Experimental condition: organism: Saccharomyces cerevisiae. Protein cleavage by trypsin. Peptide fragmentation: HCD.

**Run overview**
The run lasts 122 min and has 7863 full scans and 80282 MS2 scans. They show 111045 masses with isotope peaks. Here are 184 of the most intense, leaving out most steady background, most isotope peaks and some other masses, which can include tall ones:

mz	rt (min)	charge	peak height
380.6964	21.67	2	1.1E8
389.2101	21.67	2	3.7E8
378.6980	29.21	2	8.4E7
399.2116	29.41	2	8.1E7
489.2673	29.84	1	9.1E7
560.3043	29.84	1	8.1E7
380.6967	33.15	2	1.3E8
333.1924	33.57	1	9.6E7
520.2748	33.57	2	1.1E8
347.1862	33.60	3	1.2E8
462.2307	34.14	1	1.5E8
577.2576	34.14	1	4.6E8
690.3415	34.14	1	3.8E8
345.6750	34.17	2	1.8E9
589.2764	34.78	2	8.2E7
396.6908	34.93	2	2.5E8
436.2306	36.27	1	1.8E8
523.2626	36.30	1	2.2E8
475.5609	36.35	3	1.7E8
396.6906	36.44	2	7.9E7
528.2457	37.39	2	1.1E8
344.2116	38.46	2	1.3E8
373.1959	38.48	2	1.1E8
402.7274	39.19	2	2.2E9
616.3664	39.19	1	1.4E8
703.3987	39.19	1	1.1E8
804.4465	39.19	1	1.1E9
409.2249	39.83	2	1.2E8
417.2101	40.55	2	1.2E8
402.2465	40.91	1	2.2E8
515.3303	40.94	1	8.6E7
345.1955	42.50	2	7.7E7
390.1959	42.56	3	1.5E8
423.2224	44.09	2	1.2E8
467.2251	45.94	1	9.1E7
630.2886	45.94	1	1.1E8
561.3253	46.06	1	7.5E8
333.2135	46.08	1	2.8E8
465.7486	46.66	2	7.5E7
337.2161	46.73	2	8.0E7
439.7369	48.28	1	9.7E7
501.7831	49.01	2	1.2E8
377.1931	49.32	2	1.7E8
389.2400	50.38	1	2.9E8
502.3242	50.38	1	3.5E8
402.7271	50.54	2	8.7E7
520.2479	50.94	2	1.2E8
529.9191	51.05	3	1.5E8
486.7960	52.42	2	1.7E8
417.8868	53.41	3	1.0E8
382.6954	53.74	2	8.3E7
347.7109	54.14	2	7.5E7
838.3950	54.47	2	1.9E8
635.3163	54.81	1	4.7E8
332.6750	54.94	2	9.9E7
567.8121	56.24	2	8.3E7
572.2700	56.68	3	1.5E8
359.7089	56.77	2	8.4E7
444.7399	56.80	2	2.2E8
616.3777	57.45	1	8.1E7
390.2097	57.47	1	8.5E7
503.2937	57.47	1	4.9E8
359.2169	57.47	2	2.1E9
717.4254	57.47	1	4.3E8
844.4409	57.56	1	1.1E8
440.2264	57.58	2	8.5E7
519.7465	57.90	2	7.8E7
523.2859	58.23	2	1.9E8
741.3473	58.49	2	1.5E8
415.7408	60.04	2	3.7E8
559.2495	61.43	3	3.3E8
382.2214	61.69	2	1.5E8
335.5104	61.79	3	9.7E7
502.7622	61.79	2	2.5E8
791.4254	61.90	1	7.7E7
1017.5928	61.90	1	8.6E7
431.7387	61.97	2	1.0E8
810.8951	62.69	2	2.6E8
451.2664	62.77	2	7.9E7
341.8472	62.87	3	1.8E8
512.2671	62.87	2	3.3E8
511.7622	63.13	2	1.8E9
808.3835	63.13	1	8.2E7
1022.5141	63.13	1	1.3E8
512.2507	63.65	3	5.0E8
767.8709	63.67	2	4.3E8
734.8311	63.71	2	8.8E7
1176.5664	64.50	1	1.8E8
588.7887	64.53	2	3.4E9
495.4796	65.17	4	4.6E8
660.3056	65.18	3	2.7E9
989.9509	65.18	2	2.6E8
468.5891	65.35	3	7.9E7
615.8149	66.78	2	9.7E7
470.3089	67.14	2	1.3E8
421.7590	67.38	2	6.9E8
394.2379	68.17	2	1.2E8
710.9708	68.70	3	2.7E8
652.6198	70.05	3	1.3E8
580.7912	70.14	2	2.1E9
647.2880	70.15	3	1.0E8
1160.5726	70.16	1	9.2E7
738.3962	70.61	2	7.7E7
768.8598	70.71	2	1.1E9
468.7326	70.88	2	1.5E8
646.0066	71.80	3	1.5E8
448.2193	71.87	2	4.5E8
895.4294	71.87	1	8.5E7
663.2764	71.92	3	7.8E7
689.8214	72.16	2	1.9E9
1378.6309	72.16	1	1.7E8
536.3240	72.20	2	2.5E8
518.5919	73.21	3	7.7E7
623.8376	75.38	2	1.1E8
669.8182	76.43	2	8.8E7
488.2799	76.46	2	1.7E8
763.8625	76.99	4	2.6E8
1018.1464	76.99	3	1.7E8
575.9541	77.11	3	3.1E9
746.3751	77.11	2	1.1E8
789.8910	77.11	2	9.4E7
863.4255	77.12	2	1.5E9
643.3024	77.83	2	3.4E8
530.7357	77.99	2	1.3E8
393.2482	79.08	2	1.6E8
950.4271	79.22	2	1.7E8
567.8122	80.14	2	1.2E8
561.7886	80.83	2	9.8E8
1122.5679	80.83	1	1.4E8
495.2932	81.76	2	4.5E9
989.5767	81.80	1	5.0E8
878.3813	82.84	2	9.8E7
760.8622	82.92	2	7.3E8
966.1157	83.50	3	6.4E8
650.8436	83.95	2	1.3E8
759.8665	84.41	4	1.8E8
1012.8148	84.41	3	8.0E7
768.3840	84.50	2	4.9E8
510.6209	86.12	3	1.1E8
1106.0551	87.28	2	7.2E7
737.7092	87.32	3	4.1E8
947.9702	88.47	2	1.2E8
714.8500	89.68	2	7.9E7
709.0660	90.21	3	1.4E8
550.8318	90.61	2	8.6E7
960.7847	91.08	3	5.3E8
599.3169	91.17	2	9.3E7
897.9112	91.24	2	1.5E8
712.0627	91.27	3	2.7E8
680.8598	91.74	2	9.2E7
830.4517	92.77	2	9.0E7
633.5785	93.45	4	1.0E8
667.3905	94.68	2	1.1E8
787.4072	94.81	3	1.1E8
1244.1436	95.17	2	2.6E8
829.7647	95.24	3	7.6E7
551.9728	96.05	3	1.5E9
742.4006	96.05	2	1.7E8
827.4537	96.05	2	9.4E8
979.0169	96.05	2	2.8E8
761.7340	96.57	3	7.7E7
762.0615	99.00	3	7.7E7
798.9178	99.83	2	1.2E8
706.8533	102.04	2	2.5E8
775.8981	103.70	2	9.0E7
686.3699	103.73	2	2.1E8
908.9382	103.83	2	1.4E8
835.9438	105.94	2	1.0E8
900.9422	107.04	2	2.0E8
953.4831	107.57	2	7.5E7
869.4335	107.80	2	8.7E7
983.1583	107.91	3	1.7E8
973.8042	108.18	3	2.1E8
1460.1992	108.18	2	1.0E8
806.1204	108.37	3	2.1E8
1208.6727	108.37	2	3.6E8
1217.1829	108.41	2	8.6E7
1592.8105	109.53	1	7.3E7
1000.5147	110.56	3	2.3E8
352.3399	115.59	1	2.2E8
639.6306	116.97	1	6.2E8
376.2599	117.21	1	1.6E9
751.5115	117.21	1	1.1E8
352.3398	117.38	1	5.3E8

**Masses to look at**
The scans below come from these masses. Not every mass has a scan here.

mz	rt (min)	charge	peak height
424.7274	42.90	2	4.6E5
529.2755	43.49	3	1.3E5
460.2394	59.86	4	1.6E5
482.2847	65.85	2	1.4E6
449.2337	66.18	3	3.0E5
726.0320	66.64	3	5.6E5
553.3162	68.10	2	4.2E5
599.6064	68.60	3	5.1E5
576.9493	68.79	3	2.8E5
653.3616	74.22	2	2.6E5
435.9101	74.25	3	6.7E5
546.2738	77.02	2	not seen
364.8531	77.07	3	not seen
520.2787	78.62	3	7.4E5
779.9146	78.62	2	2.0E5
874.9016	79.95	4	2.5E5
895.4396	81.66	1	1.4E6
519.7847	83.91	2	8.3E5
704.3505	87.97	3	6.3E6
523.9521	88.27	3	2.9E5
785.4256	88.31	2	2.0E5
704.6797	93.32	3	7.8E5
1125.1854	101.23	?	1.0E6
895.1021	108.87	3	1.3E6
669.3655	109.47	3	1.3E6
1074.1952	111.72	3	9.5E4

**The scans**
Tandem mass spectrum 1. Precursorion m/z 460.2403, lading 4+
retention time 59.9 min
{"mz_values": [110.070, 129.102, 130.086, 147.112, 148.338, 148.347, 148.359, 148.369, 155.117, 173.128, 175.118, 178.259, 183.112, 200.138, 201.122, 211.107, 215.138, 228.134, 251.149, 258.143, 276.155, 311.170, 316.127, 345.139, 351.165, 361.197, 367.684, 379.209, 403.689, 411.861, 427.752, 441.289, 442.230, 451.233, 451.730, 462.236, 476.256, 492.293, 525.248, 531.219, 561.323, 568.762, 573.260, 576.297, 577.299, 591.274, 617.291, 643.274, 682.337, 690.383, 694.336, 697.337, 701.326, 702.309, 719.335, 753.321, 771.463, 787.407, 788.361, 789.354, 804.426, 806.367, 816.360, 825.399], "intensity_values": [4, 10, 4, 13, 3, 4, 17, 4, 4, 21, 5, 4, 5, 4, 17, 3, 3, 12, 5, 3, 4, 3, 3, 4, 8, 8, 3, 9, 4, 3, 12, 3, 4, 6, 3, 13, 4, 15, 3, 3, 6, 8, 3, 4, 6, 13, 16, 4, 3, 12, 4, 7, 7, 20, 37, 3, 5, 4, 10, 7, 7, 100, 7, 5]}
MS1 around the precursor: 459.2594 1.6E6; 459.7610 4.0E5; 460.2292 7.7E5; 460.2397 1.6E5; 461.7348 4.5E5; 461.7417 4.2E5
Peptide: HLQLLPSSHQGHDVNR
Confidence in the match: very strong
Peak annotations: y1 (175.118); y6 (697.337); y7 (825.399); y9^2+ (525.248); y10^2+ (568.762); y11^2+ (617.291); y11^3+ (411.861); b2 (251.149); b3 (379.209); b4 (492.293); b3-H2O (361.197); imm(H) (110.070)

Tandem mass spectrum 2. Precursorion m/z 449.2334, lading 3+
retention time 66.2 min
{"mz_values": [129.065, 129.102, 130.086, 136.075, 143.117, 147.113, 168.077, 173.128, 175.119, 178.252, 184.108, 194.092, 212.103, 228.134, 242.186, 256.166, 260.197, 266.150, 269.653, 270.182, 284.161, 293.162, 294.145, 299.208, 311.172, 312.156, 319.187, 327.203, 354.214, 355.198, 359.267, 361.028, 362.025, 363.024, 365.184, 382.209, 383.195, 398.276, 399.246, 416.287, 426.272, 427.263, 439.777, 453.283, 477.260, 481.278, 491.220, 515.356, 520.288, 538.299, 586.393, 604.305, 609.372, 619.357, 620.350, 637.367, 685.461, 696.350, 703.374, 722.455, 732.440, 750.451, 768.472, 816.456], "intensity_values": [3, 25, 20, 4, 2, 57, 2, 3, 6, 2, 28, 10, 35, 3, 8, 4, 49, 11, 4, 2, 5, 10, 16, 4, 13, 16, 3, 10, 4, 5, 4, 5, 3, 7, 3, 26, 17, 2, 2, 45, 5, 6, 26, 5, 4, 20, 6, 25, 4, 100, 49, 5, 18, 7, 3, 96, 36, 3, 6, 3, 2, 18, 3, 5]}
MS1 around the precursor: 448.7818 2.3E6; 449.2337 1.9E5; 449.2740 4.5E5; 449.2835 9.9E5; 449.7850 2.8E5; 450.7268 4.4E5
Peptide: AGTYHIVLNSDR
Confidence in the match: strong
Peak annotations: y1 (175.119); y4 (491.220); y5 (604.305); y6 (703.374); y7 (816.456); y8^2+ (477.260); b2 (129.065); y5-NH3^2+ (294.145); b3-H2O (212.103); imm(Y) (136.075)

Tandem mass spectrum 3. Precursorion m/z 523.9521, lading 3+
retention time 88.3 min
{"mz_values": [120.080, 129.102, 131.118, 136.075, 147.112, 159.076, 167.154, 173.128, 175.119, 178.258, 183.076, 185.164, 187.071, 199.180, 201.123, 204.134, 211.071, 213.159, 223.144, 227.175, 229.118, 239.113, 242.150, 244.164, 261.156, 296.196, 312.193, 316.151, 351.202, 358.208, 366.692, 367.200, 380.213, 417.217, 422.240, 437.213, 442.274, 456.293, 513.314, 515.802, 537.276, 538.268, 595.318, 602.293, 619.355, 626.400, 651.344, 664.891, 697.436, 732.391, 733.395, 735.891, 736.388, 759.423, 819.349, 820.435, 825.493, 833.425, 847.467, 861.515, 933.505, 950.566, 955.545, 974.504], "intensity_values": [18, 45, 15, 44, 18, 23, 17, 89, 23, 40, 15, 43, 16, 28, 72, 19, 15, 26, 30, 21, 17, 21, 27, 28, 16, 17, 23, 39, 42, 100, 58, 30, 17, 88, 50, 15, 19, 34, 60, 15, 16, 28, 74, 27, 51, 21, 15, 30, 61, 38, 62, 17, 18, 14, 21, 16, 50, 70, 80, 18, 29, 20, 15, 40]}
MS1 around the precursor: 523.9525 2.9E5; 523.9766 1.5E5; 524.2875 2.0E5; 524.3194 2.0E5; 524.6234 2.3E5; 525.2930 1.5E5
Peptide: VTAEHVLWYIPNK
Confidence in the match: very strong
Peak annotations: y1 (147.112); y2 (261.156); y3 (358.208); y6 (820.435); y12^2+ (735.891); b2 (201.123); b5 (538.268); y1-H2O (129.102); a2 (173.128); a3 (244.164); internal-AEHV (437.213); imm(Y) (136.075); y12^2+ 13C (736.388)

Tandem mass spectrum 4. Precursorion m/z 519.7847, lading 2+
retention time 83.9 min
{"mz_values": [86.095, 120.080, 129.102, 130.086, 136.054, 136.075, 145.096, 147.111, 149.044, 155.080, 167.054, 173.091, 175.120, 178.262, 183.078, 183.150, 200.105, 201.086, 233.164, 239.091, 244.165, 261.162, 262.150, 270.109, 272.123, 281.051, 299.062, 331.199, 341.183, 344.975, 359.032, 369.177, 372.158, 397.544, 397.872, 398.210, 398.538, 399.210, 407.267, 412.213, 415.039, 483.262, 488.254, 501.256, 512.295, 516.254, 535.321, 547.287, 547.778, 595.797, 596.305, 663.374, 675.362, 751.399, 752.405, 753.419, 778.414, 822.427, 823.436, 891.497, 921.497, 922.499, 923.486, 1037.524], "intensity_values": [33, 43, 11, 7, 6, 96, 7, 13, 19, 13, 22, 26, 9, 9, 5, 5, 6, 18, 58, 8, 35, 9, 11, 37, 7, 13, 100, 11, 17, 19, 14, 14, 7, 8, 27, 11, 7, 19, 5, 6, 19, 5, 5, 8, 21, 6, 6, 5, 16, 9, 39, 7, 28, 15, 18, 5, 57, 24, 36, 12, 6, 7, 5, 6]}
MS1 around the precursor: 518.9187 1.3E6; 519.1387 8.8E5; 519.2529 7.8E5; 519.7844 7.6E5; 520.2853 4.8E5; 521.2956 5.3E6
Peptide: FIDQQFLK
Confidence in the match: very strong
Peak annotations: y1 (147.111); y3 (407.267); y4 (535.321); y5 (663.374); y6 (778.414); y7 (891.497); b2 (261.162); y1-H2O (129.102); y1-NH3 (130.086); a2 (233.164); imm(L/I) (86.095); imm(F) (120.080)

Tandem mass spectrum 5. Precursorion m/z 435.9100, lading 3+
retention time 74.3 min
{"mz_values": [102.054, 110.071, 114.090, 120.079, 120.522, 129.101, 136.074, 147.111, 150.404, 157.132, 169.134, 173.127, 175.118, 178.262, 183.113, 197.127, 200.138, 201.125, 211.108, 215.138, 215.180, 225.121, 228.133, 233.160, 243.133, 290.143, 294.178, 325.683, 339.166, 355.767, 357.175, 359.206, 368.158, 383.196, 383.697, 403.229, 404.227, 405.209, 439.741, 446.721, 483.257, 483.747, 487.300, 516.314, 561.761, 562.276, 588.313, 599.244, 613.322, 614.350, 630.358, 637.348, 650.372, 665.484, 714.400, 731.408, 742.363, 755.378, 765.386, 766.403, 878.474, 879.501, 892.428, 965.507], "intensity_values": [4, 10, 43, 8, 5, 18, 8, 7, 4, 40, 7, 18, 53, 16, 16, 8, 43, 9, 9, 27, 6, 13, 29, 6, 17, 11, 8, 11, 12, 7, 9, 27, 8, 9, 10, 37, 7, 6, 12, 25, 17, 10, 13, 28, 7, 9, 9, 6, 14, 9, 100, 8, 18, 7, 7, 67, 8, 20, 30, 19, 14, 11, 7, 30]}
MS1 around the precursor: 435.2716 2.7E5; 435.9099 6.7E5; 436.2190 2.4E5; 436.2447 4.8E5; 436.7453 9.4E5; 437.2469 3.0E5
Peptide: INISIDYKPSR
Confidence in the match: very strong
Peak annotations: y1 (175.118); y3 (359.206); y4 (487.300); y5 (650.372); y5^2+ (325.683); y6 (765.386); y6^2+ (383.196); y7 (878.474); y7^2+ (439.741); y8 (965.507); y8^2+ (483.257); b2 (228.133); y10-NH3^2+ (588.313); b2-NH3 (211.108); a2 (200.138); imm(Y) (136.074)

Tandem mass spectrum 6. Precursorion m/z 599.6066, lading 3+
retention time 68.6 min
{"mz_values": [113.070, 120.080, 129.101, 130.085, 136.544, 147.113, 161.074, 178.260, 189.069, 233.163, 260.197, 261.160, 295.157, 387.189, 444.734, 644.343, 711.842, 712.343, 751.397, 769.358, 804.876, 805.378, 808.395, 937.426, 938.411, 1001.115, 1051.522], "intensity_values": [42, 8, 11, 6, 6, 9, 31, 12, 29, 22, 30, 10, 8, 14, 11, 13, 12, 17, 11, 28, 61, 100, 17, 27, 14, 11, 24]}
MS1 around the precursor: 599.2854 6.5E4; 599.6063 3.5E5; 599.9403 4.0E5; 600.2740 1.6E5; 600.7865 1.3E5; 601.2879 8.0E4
Peptide: GMADEEIDKTTC[+71.0371]GDLK
Confidence in the match: strong
Peak annotations: y1 (147.113); y2 (260.197); y7 (808.395); y9 (1051.522); y12^2+ (711.842); y13^2+ (769.358); y14^2+ (804.876); b2 (189.069); y1-NH3 (130.085); a2 (161.074); y12^2+ 13C (712.343); y14^2+ 13C (805.378)

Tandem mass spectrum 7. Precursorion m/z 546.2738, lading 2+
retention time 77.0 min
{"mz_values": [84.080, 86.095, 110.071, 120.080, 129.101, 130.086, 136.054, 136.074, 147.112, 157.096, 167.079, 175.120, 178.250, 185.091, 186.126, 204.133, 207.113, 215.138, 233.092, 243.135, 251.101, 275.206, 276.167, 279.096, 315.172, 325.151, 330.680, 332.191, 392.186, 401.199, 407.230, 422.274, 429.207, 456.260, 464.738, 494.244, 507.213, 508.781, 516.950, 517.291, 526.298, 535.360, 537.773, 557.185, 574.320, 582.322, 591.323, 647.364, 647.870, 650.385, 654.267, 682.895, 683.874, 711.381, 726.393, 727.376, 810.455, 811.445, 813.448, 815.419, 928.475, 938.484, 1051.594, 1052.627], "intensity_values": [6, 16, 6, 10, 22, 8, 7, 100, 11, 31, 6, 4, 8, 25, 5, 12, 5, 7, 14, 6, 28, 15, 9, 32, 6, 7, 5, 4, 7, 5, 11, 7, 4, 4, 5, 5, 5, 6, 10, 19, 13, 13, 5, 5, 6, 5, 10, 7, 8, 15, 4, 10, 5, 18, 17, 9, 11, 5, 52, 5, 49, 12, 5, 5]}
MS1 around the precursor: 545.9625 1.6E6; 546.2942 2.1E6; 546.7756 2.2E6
Peptide: YDYDLFKK
Confidence in the match: very strong
Peak annotations: y1 (147.112); y2 (275.206); y3 (422.274); y4 (535.360); y5 (650.385); y6 (813.448); y6^2+ (407.230); y7 (928.475); y7^2+ (464.738); b2 (279.096); b4 (557.185); y1-H2O (129.101); y1-NH3 (130.086); a2 (251.101); internal-FK (276.167); imm(K-NH3) (84.080); imm(L/I) (86.095); imm(F) (120.080); imm(Y) (136.074)

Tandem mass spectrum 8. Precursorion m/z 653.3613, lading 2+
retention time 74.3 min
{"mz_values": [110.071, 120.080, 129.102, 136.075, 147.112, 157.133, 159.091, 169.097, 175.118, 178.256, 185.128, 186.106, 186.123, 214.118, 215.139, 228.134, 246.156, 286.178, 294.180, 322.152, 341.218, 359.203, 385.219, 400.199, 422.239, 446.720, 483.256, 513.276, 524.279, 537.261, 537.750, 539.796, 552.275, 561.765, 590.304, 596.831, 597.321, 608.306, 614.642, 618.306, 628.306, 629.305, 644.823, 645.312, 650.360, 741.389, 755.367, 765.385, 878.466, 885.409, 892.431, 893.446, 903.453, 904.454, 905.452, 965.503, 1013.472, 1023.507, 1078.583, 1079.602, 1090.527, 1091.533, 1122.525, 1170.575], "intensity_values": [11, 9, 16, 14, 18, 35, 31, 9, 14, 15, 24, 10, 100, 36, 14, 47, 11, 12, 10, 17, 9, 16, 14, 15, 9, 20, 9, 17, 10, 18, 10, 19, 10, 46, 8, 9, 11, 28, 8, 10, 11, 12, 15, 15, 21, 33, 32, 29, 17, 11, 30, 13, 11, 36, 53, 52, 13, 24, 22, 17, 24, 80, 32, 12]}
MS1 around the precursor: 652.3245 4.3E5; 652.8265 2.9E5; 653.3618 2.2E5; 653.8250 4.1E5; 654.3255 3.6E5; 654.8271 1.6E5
Same neutral mass as scan 5, at another charge and at about the same time. Shared peaks include scan 5's b2, y1, y3, y5, y6, y7, y8 and y8^2+.
Peptide: INISIDYKPSR
Confidence in the match: very strong
Peak annotations: y1 (175.118); y3 (359.203); y5 (650.360); y6 (765.385); y7 (878.466); y8 (965.503); y8^2+ (483.256); y9 (1078.583); y9^2+ (539.796); b2 (228.134); b3 (341.218); imm(Y) (136.075)
Probable co-eluting peptide: AITEHFADQFK, 2+, precursor 653.83. Ions: y1 (147.112); b2 (185.128); b3 (286.178); y2 (294.180); y3 (422.239); b5 (552.275); y5 (608.306); y6 (755.367); b8 (885.409); y7 (892.431); b9 (1013.472); y9 (1122.525)

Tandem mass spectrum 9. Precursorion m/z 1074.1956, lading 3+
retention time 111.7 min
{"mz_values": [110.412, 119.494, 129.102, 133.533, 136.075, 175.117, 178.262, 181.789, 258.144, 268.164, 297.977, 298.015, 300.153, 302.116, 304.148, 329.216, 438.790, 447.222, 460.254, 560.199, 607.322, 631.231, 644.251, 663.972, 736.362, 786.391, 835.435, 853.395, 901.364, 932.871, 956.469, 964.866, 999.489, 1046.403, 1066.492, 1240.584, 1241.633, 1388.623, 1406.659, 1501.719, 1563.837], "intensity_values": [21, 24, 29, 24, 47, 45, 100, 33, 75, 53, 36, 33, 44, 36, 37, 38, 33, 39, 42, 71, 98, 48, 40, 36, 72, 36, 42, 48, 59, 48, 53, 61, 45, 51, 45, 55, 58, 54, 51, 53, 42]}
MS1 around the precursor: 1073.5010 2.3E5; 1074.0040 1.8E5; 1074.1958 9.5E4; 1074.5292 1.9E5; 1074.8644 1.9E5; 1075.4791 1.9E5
Peptide: YFLDALPVALLGM(ox)NADLM(ox)NQYVEFVADR
Confidence in the match: weak
Peak annotations: y1 (175.117); y4 (460.254); y5 (607.322); y6 (736.362); y7 (835.435); y10 (1240.584); internal-PVA (268.164); internal-LDA (300.153); internal-FLDA (447.222); imm(Y) (136.075)

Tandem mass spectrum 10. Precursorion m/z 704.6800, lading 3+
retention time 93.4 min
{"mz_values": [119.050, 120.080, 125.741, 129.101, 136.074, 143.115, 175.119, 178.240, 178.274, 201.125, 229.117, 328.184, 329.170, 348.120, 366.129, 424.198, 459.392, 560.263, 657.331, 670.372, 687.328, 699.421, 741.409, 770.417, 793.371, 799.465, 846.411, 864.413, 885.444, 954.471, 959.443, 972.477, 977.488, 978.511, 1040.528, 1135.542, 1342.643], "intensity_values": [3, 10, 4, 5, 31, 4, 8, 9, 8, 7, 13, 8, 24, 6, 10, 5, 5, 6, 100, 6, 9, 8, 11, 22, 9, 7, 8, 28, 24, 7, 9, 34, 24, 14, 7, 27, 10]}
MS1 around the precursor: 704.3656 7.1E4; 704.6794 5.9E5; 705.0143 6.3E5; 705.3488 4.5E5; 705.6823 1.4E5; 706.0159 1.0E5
Peptide: N(deam)DKFTVSAIYSDLPQQER
Confidence in the match: moderate
Peak annotations: y1 (175.119); y5 (657.331); y5^2+ (329.170); y6 (770.417); y7 (885.444); y8 (972.477); y9 (1135.542); b7 (793.371); b8 (864.413); b9 (977.488); y8-H2O (954.471); b8-H2O (846.411); b8-NH3^2+ (424.198); internal-TV (201.125); internal-DL (229.117); internal-YSD-H2O (348.120); internal-YSD (366.129); imm(F) (120.080); imm(Y) (136.074)

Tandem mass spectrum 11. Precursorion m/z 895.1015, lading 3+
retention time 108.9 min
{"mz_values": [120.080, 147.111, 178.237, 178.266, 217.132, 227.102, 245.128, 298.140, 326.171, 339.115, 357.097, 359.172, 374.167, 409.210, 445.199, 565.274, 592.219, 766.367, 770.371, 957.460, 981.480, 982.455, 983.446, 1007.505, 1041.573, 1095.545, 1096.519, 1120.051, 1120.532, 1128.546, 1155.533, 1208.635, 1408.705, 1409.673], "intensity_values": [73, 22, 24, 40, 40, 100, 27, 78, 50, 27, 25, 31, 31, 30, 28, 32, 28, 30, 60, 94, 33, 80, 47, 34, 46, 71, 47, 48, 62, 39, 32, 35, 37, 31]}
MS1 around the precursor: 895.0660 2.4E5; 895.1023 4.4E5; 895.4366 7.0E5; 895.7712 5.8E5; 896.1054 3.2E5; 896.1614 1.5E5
Peptide: FPEAPEVPNFFAEILTDKNDFDK
Confidence in the match: very strong
Peak annotations: y1 (147.111); y3 (409.210); y6 (766.367); y8 (982.455); y9 (1095.545); y10 (1208.635); y12 (1408.705); y16^2+ (957.460); y19^2+ (1120.051); b2 (245.128); b3 (374.167); b7 (770.371); b9 (981.480); b10 (1128.546); a2 (217.132); internal-PE (227.102); internal-PEA (298.140); internal-PEV (326.171); internal-PNF (359.172); imm(F) (120.080)

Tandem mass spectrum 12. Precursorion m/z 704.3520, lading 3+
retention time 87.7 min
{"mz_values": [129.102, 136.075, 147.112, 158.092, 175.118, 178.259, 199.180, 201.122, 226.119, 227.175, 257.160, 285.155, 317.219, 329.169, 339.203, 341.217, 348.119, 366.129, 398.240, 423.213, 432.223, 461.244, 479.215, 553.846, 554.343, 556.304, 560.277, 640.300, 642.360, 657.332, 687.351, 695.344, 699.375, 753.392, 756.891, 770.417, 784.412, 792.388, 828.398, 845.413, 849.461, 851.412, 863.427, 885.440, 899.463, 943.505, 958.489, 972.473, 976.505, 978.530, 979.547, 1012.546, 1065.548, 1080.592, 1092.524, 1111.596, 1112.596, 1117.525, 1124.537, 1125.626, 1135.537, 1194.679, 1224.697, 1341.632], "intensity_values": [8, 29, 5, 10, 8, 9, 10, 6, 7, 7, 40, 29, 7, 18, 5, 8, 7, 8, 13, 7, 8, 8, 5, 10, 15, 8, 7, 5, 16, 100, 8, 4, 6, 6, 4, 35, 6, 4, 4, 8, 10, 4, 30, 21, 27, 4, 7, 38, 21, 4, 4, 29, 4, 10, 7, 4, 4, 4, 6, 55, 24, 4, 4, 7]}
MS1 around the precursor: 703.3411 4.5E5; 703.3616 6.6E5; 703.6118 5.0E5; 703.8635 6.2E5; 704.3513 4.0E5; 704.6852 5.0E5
Peptide: NDKFTVSAIYSDLPQQER
Confidence in the match: very strong
Peak annotations: y1 (175.118); y3 (432.223); y4 (560.277); y5 (657.332); y5^2+ (329.169); y6 (770.417); y7 (885.440); y8 (972.473); y9 (1135.537); y13^2+ (753.392); b7 (792.388); b8 (863.427); b9 (976.505); b12 (1341.632); y1-NH3 (158.092); y5-NH3 (640.300); y9-H2O (1117.525); y12-NH3^2+ (695.344); b6-H2O (687.351); b8-H2O (845.413); b8-H2O^2+ (423.213); b9-H2O (958.489); internal-TV (201.122); internal-PQ (226.119); internal-LPQ (339.203); internal-YSD-H2O (348.119); internal-YSD (366.129); internal-IYSD (479.215); imm(Y) (136.075)

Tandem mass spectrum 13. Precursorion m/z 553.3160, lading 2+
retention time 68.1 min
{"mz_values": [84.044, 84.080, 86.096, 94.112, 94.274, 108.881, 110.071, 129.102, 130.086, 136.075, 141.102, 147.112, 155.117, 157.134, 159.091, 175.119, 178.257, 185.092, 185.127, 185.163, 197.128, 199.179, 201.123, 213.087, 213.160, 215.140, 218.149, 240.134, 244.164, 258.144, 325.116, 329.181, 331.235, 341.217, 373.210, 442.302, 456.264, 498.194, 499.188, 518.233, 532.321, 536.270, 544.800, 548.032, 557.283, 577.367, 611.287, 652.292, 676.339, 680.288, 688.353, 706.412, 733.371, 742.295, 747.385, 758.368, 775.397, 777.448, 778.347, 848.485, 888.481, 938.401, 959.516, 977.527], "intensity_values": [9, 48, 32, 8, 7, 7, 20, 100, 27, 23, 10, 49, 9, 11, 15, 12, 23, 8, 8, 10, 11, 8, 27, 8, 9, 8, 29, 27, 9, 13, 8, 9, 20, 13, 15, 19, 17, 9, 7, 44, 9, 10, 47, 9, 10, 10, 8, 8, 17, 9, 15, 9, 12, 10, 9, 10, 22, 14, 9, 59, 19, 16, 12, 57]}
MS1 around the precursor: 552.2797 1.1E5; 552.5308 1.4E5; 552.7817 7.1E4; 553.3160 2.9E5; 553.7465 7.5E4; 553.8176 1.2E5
Peptide: KEAAEFVLAK
Confidence in the match: very strong
Peak annotations: y1 (147.112); y2 (218.149); y3 (331.235); y5 (577.367); y6 (706.412); y7 (777.448); y8 (848.485); y9 (977.527); b2 (258.144); b3 (329.181); b7 (775.397); b8 (888.481); b9 (959.516); y1-H2O (129.102); y1-NH3 (130.086); y2-NH3 (201.123); b2-H2O (240.134); b7-NH3 (758.368); parent-NH3^2+ (544.800); internal-LA-CO (157.134); internal-LA (185.127); internal-VL-CO (185.163); internal-VL (213.160); imm(E-H2O) (84.044); imm(K-NH3) (84.080); imm(L/I) (86.096)

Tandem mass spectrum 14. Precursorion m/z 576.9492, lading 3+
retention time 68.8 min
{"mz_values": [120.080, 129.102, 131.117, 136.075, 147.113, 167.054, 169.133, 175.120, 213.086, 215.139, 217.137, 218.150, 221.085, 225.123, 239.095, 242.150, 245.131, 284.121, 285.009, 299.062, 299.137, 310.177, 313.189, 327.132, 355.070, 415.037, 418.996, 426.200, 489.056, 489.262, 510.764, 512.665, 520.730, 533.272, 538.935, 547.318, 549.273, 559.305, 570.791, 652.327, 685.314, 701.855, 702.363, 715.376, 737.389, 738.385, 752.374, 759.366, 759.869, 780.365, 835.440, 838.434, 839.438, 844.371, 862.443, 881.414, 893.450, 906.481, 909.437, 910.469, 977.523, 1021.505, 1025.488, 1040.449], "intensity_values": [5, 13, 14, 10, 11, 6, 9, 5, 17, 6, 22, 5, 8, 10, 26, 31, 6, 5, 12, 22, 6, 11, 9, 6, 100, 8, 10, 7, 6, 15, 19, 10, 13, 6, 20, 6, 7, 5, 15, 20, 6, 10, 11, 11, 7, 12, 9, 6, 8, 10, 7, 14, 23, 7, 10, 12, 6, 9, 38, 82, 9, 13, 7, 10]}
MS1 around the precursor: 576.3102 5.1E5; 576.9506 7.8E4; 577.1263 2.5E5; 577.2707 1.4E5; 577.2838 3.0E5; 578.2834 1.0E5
Peptide: GGPDVYYAASHVEHVK
Confidence in the match: strong
Peak annotations: y1 (147.113); y7 (835.440); y8 (906.481); y9 (977.523); y9^2+ (489.262); y10^2+ (570.791); y11^2+ (652.327); y12^2+ (701.855); y13^2+ (759.366); y14^3+ (538.935); b4 (327.132); b5 (426.200); y1-H2O (129.102); a4 (299.137); imm(Y) (136.075); y12^2+ 13C (702.363); y13^2+ 13C (759.869)

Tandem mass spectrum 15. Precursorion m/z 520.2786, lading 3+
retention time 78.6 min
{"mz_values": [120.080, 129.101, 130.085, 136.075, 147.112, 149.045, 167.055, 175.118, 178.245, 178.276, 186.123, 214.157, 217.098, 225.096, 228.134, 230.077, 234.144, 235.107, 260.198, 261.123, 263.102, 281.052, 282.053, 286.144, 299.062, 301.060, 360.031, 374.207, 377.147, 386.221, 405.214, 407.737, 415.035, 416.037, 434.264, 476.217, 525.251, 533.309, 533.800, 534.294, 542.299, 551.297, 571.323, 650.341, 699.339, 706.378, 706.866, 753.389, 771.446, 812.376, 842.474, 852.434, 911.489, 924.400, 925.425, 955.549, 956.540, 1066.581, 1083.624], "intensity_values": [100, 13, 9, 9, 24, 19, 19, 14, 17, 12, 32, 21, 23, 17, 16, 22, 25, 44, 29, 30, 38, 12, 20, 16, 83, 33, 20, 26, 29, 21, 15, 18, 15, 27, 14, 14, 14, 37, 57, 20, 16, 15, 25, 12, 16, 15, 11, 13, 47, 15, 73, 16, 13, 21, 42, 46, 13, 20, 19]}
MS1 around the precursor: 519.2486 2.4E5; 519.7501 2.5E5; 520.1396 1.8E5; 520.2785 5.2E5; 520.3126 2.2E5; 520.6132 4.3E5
Peptide: FDNVQLASLHSISK
Confidence in the match: very strong
Peak annotations: y1 (147.112); y2 (234.144); y4 (434.264); y5 (571.323); y7 (771.446); y7^2+ (386.221); y8 (842.474); y9 (955.549); y10 (1083.624); y13^2+ (706.378); b2 (263.102); b3 (377.147); b4 (476.217); b13^2+ (706.866); y1-H2O (129.101); y1-NH3 (130.085); y10-NH3 (1066.581); y10-H2O^2+ (533.309); y10-NH3^2+ (533.800); b6-H2O (699.339); a2 (235.107); internal-VQ (228.134); internal-DN (230.077); imm(F) (120.080)

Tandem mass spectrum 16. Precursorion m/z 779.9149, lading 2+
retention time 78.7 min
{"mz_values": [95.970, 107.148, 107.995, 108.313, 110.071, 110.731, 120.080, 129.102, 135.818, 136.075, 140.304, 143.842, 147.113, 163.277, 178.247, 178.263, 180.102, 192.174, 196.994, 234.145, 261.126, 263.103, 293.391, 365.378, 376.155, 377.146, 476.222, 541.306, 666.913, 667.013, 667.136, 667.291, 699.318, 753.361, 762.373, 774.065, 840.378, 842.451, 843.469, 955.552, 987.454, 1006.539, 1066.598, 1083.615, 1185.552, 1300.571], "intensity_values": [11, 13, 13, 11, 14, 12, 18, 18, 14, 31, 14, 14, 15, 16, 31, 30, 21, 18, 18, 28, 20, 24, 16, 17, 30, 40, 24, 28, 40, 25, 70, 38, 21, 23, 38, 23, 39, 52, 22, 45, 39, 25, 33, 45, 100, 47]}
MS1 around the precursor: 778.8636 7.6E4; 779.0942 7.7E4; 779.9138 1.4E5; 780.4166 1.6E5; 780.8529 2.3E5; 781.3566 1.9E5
Same neutral mass as scan 15, in a different charge state and at about the same time. The peaks in common include that scan's b2, b3, y1, y2, y9 and y10.
Peptide: FDNVQLASLHSISK
Confidence in the match: strong
Peak annotations: y1 (147.113); y2 (234.145); y9 (955.552); y10 (1083.615); b2 (263.103); b3 (377.146); y1-H2O (129.102); y10-NH3 (1066.598); imm(H) (110.071); imm(F) (120.080)

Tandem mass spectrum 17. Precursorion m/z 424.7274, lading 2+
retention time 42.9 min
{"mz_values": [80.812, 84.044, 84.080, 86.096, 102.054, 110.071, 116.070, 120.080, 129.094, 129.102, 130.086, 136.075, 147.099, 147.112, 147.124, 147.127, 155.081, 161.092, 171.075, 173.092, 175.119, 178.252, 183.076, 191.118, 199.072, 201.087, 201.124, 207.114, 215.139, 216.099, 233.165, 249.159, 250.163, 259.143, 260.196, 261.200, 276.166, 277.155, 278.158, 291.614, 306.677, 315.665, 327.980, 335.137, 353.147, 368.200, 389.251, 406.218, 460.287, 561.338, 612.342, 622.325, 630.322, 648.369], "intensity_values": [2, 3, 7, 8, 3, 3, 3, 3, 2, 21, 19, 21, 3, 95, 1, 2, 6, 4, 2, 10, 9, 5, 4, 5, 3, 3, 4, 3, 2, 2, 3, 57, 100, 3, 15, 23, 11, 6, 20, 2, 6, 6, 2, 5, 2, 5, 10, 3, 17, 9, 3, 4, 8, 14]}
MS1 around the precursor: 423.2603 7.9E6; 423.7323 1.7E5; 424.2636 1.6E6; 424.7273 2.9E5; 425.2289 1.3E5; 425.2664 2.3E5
Peptide: EASTAITR
Confidence in the match: very strong
Peak annotations: y1 (175.119); y2 (276.166); y3 (389.251); y4 (460.287); y5 (561.338); y6 (648.369); b2 (201.087); y2-NH3 (259.143); b2-H2O (183.076); a1 (102.054); a2 (173.092); imm(E-H2O) (84.044); imm(L/I) (86.096)

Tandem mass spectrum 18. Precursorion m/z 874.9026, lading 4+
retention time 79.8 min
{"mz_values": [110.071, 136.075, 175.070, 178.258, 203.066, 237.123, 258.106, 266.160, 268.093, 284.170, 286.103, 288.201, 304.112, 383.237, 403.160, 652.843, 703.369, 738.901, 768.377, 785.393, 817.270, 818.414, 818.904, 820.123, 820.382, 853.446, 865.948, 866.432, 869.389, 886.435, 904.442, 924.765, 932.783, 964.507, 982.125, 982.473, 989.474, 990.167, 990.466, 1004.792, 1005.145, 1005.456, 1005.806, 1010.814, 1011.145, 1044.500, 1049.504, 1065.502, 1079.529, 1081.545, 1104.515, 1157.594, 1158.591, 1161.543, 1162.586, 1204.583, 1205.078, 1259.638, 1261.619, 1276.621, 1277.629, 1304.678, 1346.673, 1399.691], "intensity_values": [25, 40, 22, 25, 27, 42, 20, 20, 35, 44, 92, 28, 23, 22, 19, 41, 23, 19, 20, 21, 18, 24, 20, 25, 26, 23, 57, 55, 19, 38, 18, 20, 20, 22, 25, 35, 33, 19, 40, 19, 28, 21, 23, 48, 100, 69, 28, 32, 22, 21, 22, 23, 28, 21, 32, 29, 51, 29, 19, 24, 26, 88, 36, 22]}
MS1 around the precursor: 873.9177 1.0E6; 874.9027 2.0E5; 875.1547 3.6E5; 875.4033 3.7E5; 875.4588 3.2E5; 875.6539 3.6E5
Peptide: DSTYSM[+15.9949]SSTLSLTKADYESHNLYTC[+71.0371]EVVHK
Confidence in the match: strong
Peak annotations: y2 (284.170); y3 (383.237); y6 (785.393); y7 (886.435); y8 (1049.504); y9 (1162.586); y10 (1276.621); y18^2+ (1104.515); y20^2+ (1204.583); y24^3+ (932.783); y26^3+ (1010.814); b2 (203.066); b3 (304.112); y2-H2O (266.160); b3-H2O (286.103); a2 (175.070); internal-C[+71.0371]EV (403.160); imm(H) (110.071); imm(Y) (136.075); y26^3+ 13C (1011.145); y20^2+ 13C (1205.078); y10 13C (1277.629)

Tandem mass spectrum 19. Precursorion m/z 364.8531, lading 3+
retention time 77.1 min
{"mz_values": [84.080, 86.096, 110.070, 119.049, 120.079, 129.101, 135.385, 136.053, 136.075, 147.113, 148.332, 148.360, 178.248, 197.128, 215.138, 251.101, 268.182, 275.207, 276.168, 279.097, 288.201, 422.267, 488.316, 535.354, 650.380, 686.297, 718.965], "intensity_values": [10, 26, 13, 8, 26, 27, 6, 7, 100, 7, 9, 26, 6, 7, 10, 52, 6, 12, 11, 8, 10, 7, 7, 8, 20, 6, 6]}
Peptide: YDYDLFKK as its M+1 isotope
Confidence in the match: very strong
Peak annotations: y1 (147.113); y2 (275.207); y4 (535.354); y4^2+ (268.182); y5 (650.380); b2 (279.097); y1-H2O (129.101); a2 (251.101); internal-FK (276.168); imm(K-NH3) (84.080); imm(L/I) (86.096); imm(F) (120.079); imm(Y) (136.075)

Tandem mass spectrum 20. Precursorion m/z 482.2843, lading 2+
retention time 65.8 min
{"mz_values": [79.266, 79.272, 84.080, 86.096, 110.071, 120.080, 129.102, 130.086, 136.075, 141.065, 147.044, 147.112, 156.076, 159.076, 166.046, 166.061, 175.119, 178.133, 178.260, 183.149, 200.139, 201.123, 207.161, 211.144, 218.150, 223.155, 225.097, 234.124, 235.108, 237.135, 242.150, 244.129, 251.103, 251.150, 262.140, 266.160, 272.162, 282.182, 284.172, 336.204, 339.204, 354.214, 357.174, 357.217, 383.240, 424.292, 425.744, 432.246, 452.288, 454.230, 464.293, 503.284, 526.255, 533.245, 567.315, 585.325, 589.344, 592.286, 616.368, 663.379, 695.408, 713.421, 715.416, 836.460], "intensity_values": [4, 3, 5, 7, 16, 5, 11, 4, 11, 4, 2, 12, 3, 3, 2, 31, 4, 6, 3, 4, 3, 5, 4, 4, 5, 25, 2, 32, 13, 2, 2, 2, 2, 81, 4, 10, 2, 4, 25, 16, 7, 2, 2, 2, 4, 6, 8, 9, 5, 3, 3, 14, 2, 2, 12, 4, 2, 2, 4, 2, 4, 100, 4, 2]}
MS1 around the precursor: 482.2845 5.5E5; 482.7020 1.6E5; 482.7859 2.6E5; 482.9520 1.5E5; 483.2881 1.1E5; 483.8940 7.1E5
Peptide: LHPLAGLDK
Confidence in the match: very strong
Peak annotations: y1 (147.112); y2 (262.140); y4 (432.246); y5 (503.284); y6 (616.368); y7 (713.421); y7^2+ (357.217); y8^2+ (425.744); b2 (251.150); b6 (589.344); y1-H2O (129.102); y1-NH3 (130.086); y2-H2O (244.129); y7-H2O (695.408); a2 (223.155); internal-PL-CO (183.149); internal-PL (211.144); internal-LAG (242.150); internal-PLA (282.182); internal-PLAG (339.204); internal-PLAGL (452.288); internal-PLAGLD (567.315); imm(K-NH3) (84.080); imm(L/I) (86.096); imm(H) (110.071)

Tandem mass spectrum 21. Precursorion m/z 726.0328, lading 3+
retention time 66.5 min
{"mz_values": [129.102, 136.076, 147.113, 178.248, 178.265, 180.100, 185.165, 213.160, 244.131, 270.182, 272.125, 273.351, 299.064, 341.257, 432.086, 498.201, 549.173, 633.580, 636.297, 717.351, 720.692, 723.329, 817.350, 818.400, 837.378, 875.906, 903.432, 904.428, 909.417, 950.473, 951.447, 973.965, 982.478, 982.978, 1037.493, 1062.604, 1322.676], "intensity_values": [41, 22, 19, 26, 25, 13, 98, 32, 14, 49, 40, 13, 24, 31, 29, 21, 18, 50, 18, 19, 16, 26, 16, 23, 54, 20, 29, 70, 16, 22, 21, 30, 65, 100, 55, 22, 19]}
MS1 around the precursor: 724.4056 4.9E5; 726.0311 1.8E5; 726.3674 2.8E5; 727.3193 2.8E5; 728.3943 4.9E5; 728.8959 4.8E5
Peptide: LVGVGN(deam)GKEGNISINSGSGNSSK
Confidence in the match: strong
Peak annotations: y1 (147.113); y7 (636.297); y8 (723.329); y9 (837.378); y11 (1037.493); y17^2+ (818.400); y19^2+ (904.428); y21^2+ (982.478); b2 (213.160); b3 (270.182); y1-H2O (129.102); y21-NH3^2+ (973.965); a2 (185.165); internal-VGN(deam) (272.125); y21^2+ 13C (982.978)

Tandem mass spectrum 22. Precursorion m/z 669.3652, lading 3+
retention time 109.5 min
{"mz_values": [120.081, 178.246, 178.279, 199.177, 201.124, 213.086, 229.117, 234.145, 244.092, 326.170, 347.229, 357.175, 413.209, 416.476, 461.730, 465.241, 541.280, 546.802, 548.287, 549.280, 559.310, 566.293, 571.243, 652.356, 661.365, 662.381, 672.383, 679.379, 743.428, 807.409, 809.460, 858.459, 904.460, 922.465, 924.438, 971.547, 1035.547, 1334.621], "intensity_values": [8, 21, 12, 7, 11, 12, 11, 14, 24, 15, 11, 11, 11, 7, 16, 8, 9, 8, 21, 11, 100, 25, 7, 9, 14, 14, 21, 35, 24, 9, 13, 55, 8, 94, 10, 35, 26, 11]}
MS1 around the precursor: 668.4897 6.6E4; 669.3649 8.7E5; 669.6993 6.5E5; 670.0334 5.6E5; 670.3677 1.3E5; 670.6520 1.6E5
Peptide: HVDLTIQDLLDAIPDISK
Confidence in the match: very strong
Peak annotations: y2 (234.145); y3 (347.229); y5 (559.310); y7 (743.428); y8 (858.459); y9 (971.547); b4 (465.241); b5 (566.293); b6 (679.379); b8 (922.465); b8^2+ (461.730); b9 (1035.547); b5-H2O (548.287); b6-H2O (661.365); b8-H2O (904.460); internal-IS (201.124); internal-PD (213.086); internal-DL (229.117); internal-QD (244.092); internal-IPD (326.170); internal-IQD (357.175)

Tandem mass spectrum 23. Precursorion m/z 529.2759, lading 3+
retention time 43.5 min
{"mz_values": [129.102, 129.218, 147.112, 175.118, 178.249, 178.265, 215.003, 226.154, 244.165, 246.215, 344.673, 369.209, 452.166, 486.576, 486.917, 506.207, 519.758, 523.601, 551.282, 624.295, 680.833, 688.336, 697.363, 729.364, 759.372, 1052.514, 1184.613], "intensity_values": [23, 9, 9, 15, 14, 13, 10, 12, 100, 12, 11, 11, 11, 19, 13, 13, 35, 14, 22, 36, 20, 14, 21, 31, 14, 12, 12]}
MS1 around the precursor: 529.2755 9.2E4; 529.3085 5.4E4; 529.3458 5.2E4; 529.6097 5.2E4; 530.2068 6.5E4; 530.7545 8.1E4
Peptide: KPIGGNIM(ox)AHSSTTR
Confidence in the match: very strong
Peak annotations: y1 (175.118); y5 (551.282); y6 (688.336); y6^2+ (344.673); y7 (759.372); y12^2+ (624.295); y13^2+ (680.833); y14^2+ (729.364); y14^3+ (486.576); b2 (226.154); y14-CH4SO^2+ (697.363); parent-NH3^3+ (523.601)

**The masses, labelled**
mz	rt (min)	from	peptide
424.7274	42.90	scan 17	EASTAITR
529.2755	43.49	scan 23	KPIGGNIM(ox)AHSSTTR
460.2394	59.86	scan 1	HLQLLPSSHQGHDVNR
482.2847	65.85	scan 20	LHPLAGLDK
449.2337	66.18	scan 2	AGTYHIVLNSDR
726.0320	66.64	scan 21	LVGVGN(deam)GKEGNISINSGSGNSSK
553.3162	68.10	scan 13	KEAAEFVLAK
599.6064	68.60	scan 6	GMADEEIDKTTC[+71.0371]GDLK
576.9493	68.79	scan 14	GGPDVYYAASHVEHVK
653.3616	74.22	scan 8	INISIDYKPSR
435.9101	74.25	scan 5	INISIDYKPSR
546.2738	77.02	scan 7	YDYDLFKK
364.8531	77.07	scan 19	YDYDLFKK as its M+1 isotope
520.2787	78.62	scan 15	FDNVQLASLHSISK
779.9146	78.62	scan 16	FDNVQLASLHSISK
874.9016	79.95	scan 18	DSTYSM[+15.9949]SSTLSLTKADYESHNLYTC[+71.0371]EVVHK
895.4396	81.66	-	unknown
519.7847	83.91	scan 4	FIDQQFLK
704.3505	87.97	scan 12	NDKFTVSAIYSDLPQQER
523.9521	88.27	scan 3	VTAEHVLWYIPNK
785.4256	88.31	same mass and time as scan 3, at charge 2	VTAEHVLWYIPNK
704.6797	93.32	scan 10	N(deam)DKFTVSAIYSDLPQQER (uncertain)
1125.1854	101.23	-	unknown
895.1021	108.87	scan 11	FPEAPEVPNFFAEILTDKNDFDK
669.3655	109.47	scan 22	HVDLTIQDLLDAIPDISK
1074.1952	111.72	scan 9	YFLDALPVALLGM(ox)NADLM(ox)NQYVEFVADR (uncertain)